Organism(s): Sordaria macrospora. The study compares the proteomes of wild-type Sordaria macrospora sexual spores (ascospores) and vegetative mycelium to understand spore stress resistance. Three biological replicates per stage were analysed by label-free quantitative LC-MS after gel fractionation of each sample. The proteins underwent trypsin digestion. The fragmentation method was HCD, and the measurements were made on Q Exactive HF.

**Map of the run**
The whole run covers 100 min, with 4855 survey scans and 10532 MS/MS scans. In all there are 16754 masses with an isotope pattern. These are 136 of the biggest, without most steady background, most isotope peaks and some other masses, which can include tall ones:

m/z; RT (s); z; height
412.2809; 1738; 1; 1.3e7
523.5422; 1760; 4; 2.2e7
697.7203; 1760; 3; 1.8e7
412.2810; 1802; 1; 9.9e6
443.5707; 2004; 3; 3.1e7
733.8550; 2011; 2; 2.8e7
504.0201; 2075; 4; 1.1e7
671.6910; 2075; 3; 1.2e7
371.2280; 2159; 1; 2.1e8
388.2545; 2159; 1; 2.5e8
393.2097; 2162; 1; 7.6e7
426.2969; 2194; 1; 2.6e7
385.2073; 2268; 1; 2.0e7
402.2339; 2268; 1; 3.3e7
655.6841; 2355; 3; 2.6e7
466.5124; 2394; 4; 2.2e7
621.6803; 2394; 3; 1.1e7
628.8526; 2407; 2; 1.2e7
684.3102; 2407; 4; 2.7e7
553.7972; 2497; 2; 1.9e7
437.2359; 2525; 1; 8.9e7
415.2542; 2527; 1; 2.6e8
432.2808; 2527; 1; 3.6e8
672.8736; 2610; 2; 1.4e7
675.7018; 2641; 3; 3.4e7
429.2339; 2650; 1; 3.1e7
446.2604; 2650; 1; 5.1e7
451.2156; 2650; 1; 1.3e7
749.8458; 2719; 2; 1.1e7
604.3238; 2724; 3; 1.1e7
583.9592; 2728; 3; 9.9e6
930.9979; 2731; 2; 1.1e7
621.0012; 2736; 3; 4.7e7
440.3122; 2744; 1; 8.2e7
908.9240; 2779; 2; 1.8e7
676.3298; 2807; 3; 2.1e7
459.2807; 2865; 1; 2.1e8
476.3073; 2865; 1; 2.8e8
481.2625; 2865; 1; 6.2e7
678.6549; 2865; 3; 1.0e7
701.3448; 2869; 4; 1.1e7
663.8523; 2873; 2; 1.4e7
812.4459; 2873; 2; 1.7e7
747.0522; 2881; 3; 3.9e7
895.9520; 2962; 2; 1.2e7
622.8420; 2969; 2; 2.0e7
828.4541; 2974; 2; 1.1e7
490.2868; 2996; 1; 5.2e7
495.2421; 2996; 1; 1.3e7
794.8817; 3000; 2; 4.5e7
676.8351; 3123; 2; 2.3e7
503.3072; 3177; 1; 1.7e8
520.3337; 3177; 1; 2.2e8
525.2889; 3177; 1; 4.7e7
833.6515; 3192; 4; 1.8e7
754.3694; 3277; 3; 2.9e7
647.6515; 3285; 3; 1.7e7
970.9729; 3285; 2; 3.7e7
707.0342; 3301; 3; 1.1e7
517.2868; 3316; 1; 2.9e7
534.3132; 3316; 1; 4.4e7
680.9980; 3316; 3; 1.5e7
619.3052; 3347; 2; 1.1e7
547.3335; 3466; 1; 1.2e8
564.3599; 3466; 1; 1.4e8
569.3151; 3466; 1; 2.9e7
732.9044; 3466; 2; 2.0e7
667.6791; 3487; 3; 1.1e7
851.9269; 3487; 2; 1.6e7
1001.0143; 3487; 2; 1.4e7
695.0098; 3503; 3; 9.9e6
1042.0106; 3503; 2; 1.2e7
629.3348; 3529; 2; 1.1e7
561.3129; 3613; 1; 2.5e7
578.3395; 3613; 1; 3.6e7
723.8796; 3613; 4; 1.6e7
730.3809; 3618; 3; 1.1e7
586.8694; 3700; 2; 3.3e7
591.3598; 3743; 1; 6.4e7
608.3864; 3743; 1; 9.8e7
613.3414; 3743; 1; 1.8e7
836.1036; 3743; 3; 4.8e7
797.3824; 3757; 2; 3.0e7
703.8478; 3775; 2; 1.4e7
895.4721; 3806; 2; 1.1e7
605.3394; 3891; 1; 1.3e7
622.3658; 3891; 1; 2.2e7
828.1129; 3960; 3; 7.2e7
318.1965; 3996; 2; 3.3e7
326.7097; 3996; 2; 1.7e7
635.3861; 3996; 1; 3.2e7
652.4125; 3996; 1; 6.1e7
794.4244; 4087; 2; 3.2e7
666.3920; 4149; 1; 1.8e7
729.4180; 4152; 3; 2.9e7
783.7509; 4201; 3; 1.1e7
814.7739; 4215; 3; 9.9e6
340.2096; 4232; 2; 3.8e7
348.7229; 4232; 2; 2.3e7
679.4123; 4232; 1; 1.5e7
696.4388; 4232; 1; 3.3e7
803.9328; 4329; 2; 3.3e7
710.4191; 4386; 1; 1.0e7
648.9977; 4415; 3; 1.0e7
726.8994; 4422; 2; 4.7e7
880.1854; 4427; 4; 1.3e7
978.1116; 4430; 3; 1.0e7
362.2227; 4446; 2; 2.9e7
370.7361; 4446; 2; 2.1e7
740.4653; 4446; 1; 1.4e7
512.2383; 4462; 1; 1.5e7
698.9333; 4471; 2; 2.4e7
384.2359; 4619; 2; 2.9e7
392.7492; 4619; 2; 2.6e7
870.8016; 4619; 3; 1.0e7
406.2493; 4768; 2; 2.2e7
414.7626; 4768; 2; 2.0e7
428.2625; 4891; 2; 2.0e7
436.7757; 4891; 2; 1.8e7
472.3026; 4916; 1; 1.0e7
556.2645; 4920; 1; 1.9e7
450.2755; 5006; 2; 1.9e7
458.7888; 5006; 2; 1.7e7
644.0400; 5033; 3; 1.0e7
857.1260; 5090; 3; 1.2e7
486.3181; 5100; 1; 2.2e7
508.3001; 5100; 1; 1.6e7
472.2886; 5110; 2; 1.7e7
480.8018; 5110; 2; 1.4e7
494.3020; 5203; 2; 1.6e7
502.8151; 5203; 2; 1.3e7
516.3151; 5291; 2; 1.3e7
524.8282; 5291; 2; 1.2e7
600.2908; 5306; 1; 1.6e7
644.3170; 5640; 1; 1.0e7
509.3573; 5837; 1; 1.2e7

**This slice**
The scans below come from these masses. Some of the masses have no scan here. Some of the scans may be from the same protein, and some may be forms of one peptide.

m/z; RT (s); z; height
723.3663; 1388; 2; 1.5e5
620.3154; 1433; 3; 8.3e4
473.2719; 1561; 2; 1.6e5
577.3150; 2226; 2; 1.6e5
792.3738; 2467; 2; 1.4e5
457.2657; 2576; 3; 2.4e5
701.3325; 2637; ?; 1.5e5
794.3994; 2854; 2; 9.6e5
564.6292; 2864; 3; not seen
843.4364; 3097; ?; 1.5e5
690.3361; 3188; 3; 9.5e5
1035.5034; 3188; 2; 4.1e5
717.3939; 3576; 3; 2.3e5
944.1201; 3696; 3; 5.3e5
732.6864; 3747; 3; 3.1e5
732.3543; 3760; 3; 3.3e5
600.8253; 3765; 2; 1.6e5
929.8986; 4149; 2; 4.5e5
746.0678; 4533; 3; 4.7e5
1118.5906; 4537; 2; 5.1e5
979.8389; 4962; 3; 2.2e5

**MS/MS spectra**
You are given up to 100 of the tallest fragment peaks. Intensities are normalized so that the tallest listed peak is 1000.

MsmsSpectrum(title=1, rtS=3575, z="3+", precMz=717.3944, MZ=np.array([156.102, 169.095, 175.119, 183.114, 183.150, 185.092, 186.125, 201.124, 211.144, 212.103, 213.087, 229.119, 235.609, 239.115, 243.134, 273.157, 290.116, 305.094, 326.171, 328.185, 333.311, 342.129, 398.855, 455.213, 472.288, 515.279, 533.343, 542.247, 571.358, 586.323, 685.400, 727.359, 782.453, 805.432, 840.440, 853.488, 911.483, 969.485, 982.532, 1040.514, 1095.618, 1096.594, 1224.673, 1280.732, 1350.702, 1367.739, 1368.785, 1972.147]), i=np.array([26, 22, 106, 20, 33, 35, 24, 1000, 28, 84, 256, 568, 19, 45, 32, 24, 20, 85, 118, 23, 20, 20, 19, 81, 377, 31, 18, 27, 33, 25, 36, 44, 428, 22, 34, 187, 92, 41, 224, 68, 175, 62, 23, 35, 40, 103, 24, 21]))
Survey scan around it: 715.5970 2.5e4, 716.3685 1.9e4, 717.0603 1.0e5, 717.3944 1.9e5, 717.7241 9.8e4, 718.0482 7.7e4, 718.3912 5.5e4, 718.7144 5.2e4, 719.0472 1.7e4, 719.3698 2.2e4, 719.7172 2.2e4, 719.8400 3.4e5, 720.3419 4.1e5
Explained peaks: 201.124 is a2, 229.119 is b2, 782.453 is y7, 472.288 is y4, 213.087 is internal-PD, 982.532 is y9, 853.488 is y8, 1095.618 is y10, 326.171 is internal-PDL, 175.119 is y1, 911.483 is y17++, 212.103 is internal-PN, 455.213 is internal-PDLE, 685.400 is y6, 1280.732 is y12, 185.092 is internal-PS, 571.358 is y5, 243.134 is internal-LE, 542.247 is internal-PDLES, 186.125 is internal-GK, 273.157 is internal-SGK, 328.185 is b3, 169.095 is internal-AP
What it could be:
1. DIVPDLESGKIEAPNVPSLR as its M+1 isotope (99%)

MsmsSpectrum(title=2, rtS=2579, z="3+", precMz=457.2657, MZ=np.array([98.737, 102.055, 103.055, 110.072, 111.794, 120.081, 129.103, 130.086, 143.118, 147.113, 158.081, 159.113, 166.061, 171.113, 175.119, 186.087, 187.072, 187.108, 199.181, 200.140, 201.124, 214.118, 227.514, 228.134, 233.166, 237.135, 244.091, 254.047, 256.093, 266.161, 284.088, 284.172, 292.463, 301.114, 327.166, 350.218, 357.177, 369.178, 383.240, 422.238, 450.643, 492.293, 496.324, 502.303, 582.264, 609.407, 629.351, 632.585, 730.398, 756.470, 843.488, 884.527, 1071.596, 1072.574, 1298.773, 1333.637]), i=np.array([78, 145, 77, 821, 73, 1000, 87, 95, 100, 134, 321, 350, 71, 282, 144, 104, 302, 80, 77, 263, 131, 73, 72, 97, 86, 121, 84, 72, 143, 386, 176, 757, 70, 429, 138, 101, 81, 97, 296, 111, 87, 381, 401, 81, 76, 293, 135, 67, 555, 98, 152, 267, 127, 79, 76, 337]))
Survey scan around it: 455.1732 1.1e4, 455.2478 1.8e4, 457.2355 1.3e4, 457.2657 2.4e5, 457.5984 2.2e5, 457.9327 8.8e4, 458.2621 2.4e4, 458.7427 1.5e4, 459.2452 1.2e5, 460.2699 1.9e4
Explained peaks: 120.081 is immonium F, 110.072 is immonium H, 284.172 is y2, 496.324 is y4, 266.161 is y2-H2O, 159.113 is internal-SV-CO, 187.072 is internal-GE, 383.240 is y3, 609.407 is y5, 171.113 is b2, 884.527 is y8, 102.055 is immonium E, 147.113 is y1, 237.135 is internal-VH, 350.218 is internal-IVH, 143.118 is a2, 756.470 is y6, 228.134 is internal-VGA, 369.178 is b4-H2O, 130.086 is y1-NH3, 129.103 is y1-H2O, 187.108 is internal-SV
What it could be:
1. LGESVGAFIIVHK (99%)
Apparently also in the isolation window: IGQDLITHGFLR (3+, m/z 457.26): 175.119 is y1, 492.293 is y4, 629.351 is y5, 730.398 is y6, 843.488 is y7, 1071.596 is y9

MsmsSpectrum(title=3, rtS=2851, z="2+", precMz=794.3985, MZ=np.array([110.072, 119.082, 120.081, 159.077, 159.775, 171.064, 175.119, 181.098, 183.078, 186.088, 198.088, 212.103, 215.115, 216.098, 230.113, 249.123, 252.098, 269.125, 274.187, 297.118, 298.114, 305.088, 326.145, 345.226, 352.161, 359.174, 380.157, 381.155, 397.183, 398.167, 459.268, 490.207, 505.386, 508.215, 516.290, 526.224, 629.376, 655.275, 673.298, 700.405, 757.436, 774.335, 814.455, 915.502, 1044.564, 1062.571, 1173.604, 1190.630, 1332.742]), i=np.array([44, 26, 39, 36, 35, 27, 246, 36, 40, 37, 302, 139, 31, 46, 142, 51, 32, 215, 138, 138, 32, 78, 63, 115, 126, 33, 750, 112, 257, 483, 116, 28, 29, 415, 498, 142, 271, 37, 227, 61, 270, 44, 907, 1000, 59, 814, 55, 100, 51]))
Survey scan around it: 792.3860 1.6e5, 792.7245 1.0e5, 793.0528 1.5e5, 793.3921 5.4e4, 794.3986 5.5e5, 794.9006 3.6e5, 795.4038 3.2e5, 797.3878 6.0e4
Explained peaks: 915.502 is y10, 814.455 is y9, 1062.571 is y11, 380.157 is b5-H2O, 516.290 is y5, 398.167 is b5, 508.215 is b6-H2O, 198.088 is internal-GGT-H2O, 629.376 is y6, 757.436 is y8, 175.119 is y1, 673.298 is b7, 269.125 is a4, 230.113 is internal-TQ, 526.224 is b6, 212.103 is a3, 274.187 is y2, 297.118 is b4, 459.268 is y4, 345.226 is y3, 1190.630 is y12, 700.405 is y7, 1044.564 is y11-H2O, 1173.604 is y12-NH3, 249.123 is internal-FT, 216.098 is internal-GGT, 774.335 is b8, 183.078 is b2, 120.081 is immonium F, 186.088 is internal-NA, 655.275 is b7-H2O, 159.077 is internal-GT
What it could be:
1. [Gln->pyro-Glu]-QAGGTQFTGGALGNAVR (99%)

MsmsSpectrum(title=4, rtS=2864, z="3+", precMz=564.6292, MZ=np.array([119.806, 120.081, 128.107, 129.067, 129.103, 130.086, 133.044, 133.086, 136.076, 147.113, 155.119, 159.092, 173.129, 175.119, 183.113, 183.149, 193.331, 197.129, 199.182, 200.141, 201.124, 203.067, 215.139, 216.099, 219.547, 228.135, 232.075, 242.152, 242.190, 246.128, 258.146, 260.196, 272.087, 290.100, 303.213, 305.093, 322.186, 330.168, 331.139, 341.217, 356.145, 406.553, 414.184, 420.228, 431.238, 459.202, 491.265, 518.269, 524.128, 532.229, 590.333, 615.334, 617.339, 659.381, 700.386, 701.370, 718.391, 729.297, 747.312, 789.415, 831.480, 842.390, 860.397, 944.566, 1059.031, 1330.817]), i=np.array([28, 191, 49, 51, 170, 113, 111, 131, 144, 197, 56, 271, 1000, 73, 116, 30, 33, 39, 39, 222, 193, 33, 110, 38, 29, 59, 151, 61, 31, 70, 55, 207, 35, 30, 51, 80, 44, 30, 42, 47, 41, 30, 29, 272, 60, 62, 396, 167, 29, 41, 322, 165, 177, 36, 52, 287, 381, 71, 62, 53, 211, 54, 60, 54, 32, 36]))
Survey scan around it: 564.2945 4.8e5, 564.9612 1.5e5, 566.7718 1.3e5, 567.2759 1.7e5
Explained peaks: 173.129 is a2, 491.265 is y4, 718.391 is y6, 590.333 is y5, 701.370 is y6-NH3, 420.228 is y3, 200.141 is internal-QV-CO, 831.480 is y7, 260.196 is y2, 147.113 is y1, 201.124 is b2, 129.103 is y1-H2O, 232.075 is internal-AC[Carbamidomethyl], 183.113 is b2-H2O, 130.086 is y1-NH3, 133.044 is immonium C(cam), 729.297 is b8-H2O, 747.312 is b8, 459.202 is internal-QVAC[Carbamidomethyl], 242.152 is internal-IQ, 860.397 is b9, 228.135 is internal-QV, 258.146 is b3, 842.390 is b9-H2O, 944.566 is y8, 129.067 is internal-GA, 341.217 is internal-IQV, 216.099 is internal-GAS, 272.087 is internal-SDS-H2O, 203.067 is internal-SD, 290.100 is internal-SDS, 330.168 is internal-SEL
What it could be:
1. TVGASDSELIQVAC[Carbamidomethyl]IK as its M+1 isotope (99%)

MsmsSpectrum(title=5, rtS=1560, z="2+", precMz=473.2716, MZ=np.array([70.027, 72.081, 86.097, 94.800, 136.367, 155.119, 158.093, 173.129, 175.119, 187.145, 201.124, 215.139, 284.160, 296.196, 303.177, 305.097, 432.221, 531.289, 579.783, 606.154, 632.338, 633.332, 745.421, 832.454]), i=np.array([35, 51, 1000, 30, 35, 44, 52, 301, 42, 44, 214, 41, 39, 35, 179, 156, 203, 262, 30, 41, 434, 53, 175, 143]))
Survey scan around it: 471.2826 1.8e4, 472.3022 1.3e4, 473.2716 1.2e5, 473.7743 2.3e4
Explained peaks: 86.097 is immonium L/I, 632.338 is y6, 173.129 is a2, 531.289 is y5, 201.124 is b2, 432.221 is y4, 303.177 is y3, 745.421 is y7, 832.454 is y8, 158.093 is y1-NH3, 72.081 is immonium V, 187.145 is internal-LT-CO, 175.119 is y1, 215.139 is internal-LT, 296.196 is b3-H2O
What it could be:
1. LSLTVEGAR (99%)

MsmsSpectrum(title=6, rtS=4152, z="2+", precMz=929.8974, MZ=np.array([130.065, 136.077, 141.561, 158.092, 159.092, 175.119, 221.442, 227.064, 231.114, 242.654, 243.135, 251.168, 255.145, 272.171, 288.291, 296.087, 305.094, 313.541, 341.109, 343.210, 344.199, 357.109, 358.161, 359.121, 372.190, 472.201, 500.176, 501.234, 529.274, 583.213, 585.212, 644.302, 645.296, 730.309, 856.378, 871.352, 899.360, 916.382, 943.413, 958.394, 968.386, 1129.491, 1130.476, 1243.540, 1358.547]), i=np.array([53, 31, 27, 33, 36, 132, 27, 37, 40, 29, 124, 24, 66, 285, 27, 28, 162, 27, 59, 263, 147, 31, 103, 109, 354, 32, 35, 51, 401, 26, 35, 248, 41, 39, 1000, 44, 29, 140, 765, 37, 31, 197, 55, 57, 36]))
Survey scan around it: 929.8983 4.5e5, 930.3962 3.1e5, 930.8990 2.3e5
Explained peaks: 856.378 is y8, 943.413 is y9, 529.274 is y5, 372.190 is b3, 272.171 is y2, 343.210 is y3, 644.302 is y6, 1129.491 is y10, 344.199 is a3, 916.382 is b7, 175.119 is y1, 243.135 is internal-IE, 359.121 is internal-EDN, 358.161 is internal-IED, 255.145 is y2-NH3, 341.109 is internal-EDN-H2O, 1243.540 is y11, 501.234 is b4, 231.114 is a2, 730.309 is b6, 159.092 is immonium W, 1358.547 is y12, 585.212 is internal-PDDGEA, 158.092 is y1-NH3, 472.201 is y9++, 899.360 is b7-NH3
What it could be:
1. [Gln->pyro-Glu]-QFIEDNWSPDDGEAPR (99%)

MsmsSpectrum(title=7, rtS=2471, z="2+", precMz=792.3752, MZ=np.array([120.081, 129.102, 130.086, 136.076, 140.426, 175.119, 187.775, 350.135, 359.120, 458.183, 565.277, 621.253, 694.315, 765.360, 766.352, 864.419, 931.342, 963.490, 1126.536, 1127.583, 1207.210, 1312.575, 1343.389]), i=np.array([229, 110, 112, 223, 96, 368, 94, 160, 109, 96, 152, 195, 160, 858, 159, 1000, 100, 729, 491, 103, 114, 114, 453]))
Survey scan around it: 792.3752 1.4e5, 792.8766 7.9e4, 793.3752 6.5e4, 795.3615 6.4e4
Explained peaks: 864.419 is y8, 765.360 is y7, 963.490 is y9, 1126.536 is y10, 175.119 is y1, 120.081 is immonium F, 136.076 is immonium Y, 621.253 is b6, 350.135 is internal-DAY, 694.315 is y6, 565.277 is y5, 129.102 is a2, 359.120 is internal-GDDA, 458.183 is b5
What it could be:
1. VGDDAYVVAEGGFER (99%)

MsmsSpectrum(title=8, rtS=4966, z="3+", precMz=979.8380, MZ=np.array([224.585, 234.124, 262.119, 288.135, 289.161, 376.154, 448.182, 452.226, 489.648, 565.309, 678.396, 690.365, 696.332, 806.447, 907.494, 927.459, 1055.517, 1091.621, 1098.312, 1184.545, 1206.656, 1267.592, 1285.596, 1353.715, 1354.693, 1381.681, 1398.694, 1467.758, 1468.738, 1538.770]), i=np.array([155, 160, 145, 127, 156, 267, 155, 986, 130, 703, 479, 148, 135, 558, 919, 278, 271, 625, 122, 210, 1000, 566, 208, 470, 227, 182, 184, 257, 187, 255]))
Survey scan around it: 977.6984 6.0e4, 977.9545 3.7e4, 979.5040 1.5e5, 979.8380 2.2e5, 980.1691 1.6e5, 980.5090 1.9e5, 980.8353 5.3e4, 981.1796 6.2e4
Explained peaks: 1206.656 is y10, 452.226 is y3, 907.494 is y7, 565.309 is y4, 1091.621 is y9, 1267.592 is b11-H2O, 806.447 is y6, 678.396 is y5, 1353.715 is y11, 927.459 is b8, 1055.517 is b9, 376.154 is b3, 1467.758 is y12, 1538.770 is y13, 1354.693 is y23++, 1184.545 is b10, 1285.596 is b11, 1468.738 is precursor++, 1398.694 is b12, 1381.681 is b24++, 234.124 is internal-NF-CO, 289.161 is y2, 448.182 is internal-ANFD, 262.119 is internal-NF
What it could be:
1. DLM[Oxidation]LTSHLQETIANFDIATQILYNR as its M+1 isotope (98%)

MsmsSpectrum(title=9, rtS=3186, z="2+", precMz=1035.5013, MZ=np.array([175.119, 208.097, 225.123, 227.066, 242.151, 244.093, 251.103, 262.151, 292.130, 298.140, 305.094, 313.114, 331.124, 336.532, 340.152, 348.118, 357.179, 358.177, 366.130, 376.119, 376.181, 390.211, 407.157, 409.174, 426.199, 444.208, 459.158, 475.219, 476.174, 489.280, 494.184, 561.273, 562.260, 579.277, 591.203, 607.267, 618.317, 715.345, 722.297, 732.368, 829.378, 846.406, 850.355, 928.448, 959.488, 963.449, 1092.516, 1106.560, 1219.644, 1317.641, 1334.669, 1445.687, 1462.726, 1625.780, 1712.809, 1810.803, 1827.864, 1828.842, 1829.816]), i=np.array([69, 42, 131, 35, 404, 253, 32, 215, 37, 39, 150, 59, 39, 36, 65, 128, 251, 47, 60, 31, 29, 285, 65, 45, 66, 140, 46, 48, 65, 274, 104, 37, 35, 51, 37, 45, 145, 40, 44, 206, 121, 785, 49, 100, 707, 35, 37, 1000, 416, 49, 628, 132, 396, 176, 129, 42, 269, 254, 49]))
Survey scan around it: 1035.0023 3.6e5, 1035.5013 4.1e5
Explained peaks: 1106.560 is y9, 846.406 is y7, 959.488 is y8, 1334.669 is y11, 1219.644 is y10, 242.151 is b2, 1462.726 is y12, 390.211 is y3, 489.280 is y4, 1827.864 is y15, 244.093 is internal-QD, 357.179 is b3, 262.151 is y2, 732.368 is y6, 1625.780 is y13, 618.317 is y5, 444.208 is b4, 1445.687 is y12-NH3, 225.123 is b2-NH3, 1712.809 is y14, 348.118 is internal-DSY-H2O, 829.378 is y7-NH3, 175.119 is y1, 426.199 is b4-H2O, 407.157 is internal-YQD, 340.152 is b3-NH3, 366.130 is internal-DSY, 313.114 is internal-QDS-H2O, 579.277 is a5, 1317.641 is y11-NH3, 850.355 is b7, 607.267 is b5, 1810.803 is y15-NH3, 715.345 is y6-NH3, 331.124 is internal-QDS, 292.130 is internal-YQ, 1092.516 is b9-H2O, 963.449 is b8, 251.103 is internal-SY
What it could be:
1. LQDSYQDLFINNEVQSR as its M+1 isotope (99%)

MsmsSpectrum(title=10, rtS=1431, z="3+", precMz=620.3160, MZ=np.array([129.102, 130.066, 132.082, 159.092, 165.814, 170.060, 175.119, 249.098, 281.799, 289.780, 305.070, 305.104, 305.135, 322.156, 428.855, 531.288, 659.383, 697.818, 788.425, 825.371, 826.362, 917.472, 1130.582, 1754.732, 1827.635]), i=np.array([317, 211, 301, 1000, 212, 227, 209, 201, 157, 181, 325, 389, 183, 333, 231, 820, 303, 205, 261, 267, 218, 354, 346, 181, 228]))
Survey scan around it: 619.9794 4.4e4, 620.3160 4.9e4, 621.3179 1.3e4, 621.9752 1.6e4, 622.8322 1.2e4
Explained peaks: 159.092 is immonium W, 531.288 is y4, 917.472 is y7, 1130.582 is y9, 322.156 is a2, 659.383 is y5, 825.371 is b6-NH3, 788.425 is y6, 175.119 is y1
What it could be:
1. WYQHLNVEEKENLR as its M+1 isotope (90%)

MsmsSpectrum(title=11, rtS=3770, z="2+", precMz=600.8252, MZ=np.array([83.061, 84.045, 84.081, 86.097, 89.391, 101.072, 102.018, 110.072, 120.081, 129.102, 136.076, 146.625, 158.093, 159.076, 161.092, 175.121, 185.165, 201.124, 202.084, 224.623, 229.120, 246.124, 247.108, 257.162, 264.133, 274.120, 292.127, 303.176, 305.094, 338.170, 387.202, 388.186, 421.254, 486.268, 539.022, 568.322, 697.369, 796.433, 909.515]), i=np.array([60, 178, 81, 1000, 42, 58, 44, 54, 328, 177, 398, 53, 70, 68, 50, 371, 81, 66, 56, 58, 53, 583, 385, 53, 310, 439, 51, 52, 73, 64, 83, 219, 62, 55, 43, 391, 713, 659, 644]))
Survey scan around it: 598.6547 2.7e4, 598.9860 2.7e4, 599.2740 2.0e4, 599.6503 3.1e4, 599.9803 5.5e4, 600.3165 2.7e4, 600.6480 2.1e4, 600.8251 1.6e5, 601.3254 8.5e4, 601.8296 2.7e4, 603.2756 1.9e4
Explained peaks: 86.097 is immonium L/I, 697.369 is y5, 796.433 is y6, 909.515 is y7, 274.120 is b2-H2O, 136.076 is immonium Y, 568.322 is y4, 175.121 is y1, 120.081 is immonium F, 264.133 is a2, 388.186 is b3-NH3, 84.045 is immonium E-H2O, 387.202 is b3-H2O, 158.093 is y1-NH3, 421.254 is y3, 101.072 is a1, 486.268 is b4-H2O, 257.162 is y2-NH3, 292.127 is b2
What it could be:
1. QYLVEFFVR (99%)

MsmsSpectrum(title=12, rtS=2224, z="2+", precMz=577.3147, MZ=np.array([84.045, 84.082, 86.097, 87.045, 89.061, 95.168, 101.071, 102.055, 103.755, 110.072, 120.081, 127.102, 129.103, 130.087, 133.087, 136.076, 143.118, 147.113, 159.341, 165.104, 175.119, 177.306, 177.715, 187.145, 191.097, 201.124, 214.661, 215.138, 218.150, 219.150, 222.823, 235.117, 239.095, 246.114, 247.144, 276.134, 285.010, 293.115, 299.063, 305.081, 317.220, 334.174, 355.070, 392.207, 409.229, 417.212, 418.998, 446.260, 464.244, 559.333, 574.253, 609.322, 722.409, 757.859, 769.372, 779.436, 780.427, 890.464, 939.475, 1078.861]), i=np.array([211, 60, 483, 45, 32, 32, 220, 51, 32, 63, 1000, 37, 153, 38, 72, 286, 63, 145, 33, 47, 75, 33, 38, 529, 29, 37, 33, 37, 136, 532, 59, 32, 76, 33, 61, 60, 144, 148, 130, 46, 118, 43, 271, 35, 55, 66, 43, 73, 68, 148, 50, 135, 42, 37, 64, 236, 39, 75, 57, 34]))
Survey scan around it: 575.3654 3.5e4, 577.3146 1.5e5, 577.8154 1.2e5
Explained peaks: 120.081 is immonium F, 219.150 is a2, 86.097 is immonium L/I, 136.076 is immonium Y, 779.436 is y7, 101.071 is immonium Q, 84.045 is immonium E-H2O, 129.103 is y1-H2O, 293.115 is internal-YE, 147.113 is y1, 218.150 is y2, 609.322 is y5, 317.220 is y3, 890.464 is y8-NH3, 446.260 is y4, 247.144 is b2, 84.082 is immonium K-NH3, 276.134 is internal-FQ, 102.055 is immonium E, 334.174 is internal-GLY, 722.409 is y6, 130.087 is y1-NH3, 201.124 is y2-NH3
What it could be:
1. VFQGLYEVAK (99%)

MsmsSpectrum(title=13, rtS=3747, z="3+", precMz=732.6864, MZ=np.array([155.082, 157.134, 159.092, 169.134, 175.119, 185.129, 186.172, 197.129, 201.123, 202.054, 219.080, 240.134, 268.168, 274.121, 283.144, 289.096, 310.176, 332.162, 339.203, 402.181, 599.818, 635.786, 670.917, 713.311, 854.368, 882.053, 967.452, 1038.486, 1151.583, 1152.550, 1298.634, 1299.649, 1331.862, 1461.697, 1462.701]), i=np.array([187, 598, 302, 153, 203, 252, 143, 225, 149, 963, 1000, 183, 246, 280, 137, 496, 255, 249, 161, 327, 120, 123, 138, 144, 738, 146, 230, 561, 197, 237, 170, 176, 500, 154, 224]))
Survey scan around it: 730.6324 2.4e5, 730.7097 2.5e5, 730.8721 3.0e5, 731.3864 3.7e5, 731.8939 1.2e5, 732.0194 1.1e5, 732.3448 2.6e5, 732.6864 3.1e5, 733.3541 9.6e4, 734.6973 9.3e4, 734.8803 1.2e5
Explained peaks: 219.080 is b2, 854.368 is y6, 1038.486 is y8, 402.181 is internal-LC[Carbamidomethyl]Q, 310.176 is y2, 332.162 is b3, 268.168 is b3-CH4SO, 967.452 is y7, 1462.701 is y11 iso1, 1151.583 is y9, 155.082 is b2-CH4SO, 1298.634 is y10, 1461.697 is y11
What it could be:
1. AM[Oxidation]LC[Carbamidomethyl]QIYFLALHDEYYK as its M+2 isotope (98%)

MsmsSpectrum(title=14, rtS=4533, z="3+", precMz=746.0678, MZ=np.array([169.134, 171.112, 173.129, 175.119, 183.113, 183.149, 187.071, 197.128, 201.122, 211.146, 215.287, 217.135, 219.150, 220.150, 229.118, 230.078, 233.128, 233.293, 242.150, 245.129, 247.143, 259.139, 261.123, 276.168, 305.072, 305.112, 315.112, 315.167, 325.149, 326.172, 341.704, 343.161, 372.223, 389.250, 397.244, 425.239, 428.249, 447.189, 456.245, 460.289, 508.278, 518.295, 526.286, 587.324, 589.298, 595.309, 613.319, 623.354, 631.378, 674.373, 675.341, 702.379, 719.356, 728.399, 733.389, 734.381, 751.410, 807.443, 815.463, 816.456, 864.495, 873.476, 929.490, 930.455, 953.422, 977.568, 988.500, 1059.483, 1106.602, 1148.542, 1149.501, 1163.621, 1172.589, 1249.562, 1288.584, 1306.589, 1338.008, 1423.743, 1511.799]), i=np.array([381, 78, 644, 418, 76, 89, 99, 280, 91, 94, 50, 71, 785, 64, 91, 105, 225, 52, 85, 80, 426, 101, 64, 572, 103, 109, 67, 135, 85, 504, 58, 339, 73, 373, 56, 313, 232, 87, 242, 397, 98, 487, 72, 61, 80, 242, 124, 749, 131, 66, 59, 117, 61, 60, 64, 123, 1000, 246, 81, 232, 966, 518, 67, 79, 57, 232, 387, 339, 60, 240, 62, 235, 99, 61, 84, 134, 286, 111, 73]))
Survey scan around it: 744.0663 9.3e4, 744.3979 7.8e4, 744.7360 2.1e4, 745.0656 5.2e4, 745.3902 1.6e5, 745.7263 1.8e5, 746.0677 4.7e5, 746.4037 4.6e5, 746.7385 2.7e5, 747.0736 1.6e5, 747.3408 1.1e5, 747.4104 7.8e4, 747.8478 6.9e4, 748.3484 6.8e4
Explained peaks: 751.410 is y6, 864.495 is y7, 623.354 is y5, 173.129 is a2, 276.168 is y2, 326.172 is internal-PVE, 518.295 is internal-IIQY, 175.119 is y1, 460.289 is y4, 389.250 is y3, 425.239 is internal-VPVE, 1163.621 is y10, 977.568 is y8, 613.319 is internal-PVEVTS, 734.381 is y6-NH3, 1423.743 is y12, 259.139 is y2-NH3, 508.278 is b5-H2O, 201.122 is b2, 447.189 is internal-PYGE, 183.113 is b2-H2O, 372.223 is y3-NH3, 526.286 is b5, 733.389 is y6-H2O, 1106.602 is y9, 397.244 is b4
What it could be:
1. TVPVEVTSPYGEIIQYAITR (99%)

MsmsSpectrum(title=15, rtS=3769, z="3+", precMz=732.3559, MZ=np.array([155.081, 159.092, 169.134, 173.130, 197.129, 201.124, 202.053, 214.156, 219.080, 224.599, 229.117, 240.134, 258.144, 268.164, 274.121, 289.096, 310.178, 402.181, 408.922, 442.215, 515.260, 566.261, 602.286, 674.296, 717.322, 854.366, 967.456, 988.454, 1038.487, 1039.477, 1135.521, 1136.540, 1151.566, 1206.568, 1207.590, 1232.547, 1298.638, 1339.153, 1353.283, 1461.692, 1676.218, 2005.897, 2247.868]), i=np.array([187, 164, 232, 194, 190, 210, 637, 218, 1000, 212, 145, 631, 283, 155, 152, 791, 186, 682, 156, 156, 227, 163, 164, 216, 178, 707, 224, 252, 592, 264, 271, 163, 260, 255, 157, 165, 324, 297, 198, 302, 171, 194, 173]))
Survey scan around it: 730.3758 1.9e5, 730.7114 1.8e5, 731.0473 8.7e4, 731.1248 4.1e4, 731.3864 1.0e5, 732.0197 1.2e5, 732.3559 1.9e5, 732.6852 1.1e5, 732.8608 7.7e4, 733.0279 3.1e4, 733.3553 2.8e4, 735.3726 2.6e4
Explained peaks: 219.080 is b2, 854.366 is y6, 402.181 is internal-LC[Carbamidomethyl]Q, 1038.487 is y8, 1298.638 is y10, 1461.692 is y11, 1151.566 is y9, 515.260 is internal-LC[Carbamidomethyl]QI, 967.456 is y7, 155.081 is b2-CH4SO, 310.178 is y2, 717.322 is y5, 602.286 is y4, 268.164 is b3-CH4SO
What it could be:
1. AM[Oxidation]LC[Carbamidomethyl]QIYFLALHDEYYK as its M+1 isotope (98%)

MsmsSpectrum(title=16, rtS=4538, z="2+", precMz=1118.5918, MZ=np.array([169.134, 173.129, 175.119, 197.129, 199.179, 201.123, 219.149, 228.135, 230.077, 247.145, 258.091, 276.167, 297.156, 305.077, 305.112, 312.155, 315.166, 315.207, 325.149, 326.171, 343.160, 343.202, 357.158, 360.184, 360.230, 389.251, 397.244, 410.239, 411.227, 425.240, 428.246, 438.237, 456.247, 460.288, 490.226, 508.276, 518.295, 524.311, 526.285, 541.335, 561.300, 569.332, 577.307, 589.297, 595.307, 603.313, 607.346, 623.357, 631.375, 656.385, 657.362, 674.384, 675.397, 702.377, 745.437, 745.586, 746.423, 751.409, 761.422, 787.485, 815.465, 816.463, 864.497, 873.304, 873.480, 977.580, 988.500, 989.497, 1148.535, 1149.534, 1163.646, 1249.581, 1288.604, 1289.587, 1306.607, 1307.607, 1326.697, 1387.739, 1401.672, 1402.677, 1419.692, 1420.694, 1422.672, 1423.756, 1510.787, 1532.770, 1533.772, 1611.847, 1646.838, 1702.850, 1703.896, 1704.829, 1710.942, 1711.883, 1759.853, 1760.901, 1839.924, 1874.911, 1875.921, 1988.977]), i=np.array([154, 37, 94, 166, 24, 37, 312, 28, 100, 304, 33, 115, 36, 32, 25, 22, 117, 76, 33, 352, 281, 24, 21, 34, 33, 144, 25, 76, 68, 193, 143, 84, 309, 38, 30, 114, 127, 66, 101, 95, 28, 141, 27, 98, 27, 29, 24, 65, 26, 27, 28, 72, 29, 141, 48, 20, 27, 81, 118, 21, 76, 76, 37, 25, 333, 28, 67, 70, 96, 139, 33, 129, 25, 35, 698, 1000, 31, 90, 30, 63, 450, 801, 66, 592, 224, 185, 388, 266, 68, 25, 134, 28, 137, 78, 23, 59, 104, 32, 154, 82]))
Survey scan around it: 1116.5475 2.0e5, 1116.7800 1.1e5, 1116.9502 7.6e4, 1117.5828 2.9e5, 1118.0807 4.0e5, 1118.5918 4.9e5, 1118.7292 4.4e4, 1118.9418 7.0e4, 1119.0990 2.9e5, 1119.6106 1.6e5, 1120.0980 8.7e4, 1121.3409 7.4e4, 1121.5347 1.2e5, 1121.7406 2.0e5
The same neutral mass as scan 14, at another charge and at about the same time. The peaks in common include scan 14's y3, y4, y5, y6, y7, y8, y10 and y12.
Explained peaks: 1423.756 is y12, 1611.847 is y14, 1510.787 is y13, 389.251 is y3, 276.167 is y2, 508.276 is b5-H2O, 1839.924 is y16, 526.285 is b5, 175.119 is y1, 751.409 is y6, 623.357 is y5, 460.288 is y4, 201.123 is b2, 864.497 is y7, 173.129 is a2, 1163.646 is y10, 1326.697 is y11, 977.580 is y8, 397.244 is b4, 607.346 is b6-H2O, 1759.853 is b16-NH3
What it could be:
1. TVPVEVTSPYGEIIQYAITR (90%)

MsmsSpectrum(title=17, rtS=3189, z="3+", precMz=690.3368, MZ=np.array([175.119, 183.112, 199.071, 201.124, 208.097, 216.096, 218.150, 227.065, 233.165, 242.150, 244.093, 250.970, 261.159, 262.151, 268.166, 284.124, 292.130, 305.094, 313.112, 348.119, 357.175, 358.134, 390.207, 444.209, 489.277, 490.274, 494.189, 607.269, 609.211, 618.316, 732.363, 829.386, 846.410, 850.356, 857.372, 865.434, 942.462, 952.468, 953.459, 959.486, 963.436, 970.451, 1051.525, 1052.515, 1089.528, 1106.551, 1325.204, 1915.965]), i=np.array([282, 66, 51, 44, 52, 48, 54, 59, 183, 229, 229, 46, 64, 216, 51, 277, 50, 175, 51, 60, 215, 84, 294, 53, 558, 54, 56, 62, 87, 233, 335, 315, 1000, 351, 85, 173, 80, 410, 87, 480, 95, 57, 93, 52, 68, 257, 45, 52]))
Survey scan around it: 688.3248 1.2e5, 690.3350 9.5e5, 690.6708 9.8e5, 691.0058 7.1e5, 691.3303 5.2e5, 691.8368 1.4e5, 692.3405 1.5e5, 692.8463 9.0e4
Explained peaks: 846.410 is y7, 489.277 is y4, 959.486 is y8, 850.356 is b7, 732.363 is y6, 829.386 is y7-NH3, 390.207 is y3, 175.119 is y1, 1106.551 is y9, 618.316 is y5, 244.093 is internal-QD, 242.150 is b2, 262.151 is y2, 357.175 is b3, 233.165 is internal-LF-CO, 963.436 is b8, 358.134 is internal-NNE, 942.462 is y8-NH3, 1089.528 is y9-NH3, 261.159 is internal-LF, 607.269 is b5, 494.189 is internal-QDSY, 444.209 is b4, 292.130 is internal-YQ, 216.096 is internal-QS
What it could be:
1. LQDSYQDLFINNEVQSR (99%)

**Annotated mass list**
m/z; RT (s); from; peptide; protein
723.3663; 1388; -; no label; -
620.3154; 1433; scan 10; WYQHLNVEEKENLR as its M+1 isotope; Importin N-terminal domain-containing protein (A0A8S8ZN91)
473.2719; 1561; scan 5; LSLTVEGAR; Importin N-terminal domain-containing protein (A0A8S8ZN91)
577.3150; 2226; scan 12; VFQGLYEVAK; Importin N-terminal domain-containing protein (A0A8S8ZN91)
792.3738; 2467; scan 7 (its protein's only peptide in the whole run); VGDDAYVVAEGGFER; isoleucine--tRNA ligase (A0A8S9A8X1) (rests on one peptide)
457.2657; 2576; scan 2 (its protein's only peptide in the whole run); LGESVGAFIIVHK; Uncharacterized protein (A0A8S8ZXU3) (rests on one peptide)
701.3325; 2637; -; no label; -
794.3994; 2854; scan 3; [Gln->pyro-Glu]-QAGGTQFTGGALGNAVR; NIP1
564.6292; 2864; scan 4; TVGASDSELIQVAC[Carbamidomethyl]IK as its M+1 isotope; Importin N-terminal domain-containing protein (A0A8S8ZN91)
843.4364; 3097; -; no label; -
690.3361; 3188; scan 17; LQDSYQDLFINNEVQSR; Importin N-terminal domain-containing protein (A0A8S8ZN91)
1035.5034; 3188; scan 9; LQDSYQDLFINNEVQSR as its M+1 isotope; Importin N-terminal domain-containing protein (A0A8S8ZN91)
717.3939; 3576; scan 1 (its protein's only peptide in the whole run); DIVPDLESGKIEAPNVPSLR as its M+1 isotope; Uncharacterized protein (A0A8S8ZXU3) (rests on one peptide)
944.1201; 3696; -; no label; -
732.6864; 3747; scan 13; AM[Oxidation]LC[Carbamidomethyl]QIYFLALHDEYYK as its M+2 isotope; NIP1
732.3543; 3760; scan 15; AM[Oxidation]LC[Carbamidomethyl]QIYFLALHDEYYK as its M+1 isotope; NIP1
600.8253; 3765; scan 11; QYLVEFFVR; Importin N-terminal domain-containing protein (A0A8S8ZN91)
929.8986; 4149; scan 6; [Gln->pyro-Glu]-QFIEDNWSPDDGEAPR; Importin N-terminal domain-containing protein (A0A8S8ZN91)
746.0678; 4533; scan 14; TVPVEVTSPYGEIIQYAITR; Importin N-terminal domain-containing protein (A0A8S8ZN91)
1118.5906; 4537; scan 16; TVPVEVTSPYGEIIQYAITR; Importin N-terminal domain-containing protein (A0A8S8ZN91)
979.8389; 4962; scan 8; DLM[Oxidation]LTSHLQETIANFDIATQILYNR as its M+1 isotope; NIP1

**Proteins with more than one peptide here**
- Scans 1 and 2: 2 peptides of Uncharacterized protein (SMACR_01296, A0A8S8ZXU3). These scans cover residues 210-229 and 590-602 of its 688 residues.
- Scans 3, 8, 13 and 15: 3 peptides of Eukaryotic translation initiation factor 3 subunit C (NIP1, A0A8S8ZJD4). These scans cover residues 513-529, 532-556 and 859-875 of its 876 residues.
- Scans 4, 5, 6, 9, 10, 11, 12, 14, 16 and 17: 8 peptides of Importin N-terminal domain-containing protein (SMACR_04697, A0A8S8ZN91). These scans cover residues 66-81, 297-313, 424-433, 466-485, 520-535, 812-820, 994-1002 and 1015-1028 of its 1033 residues.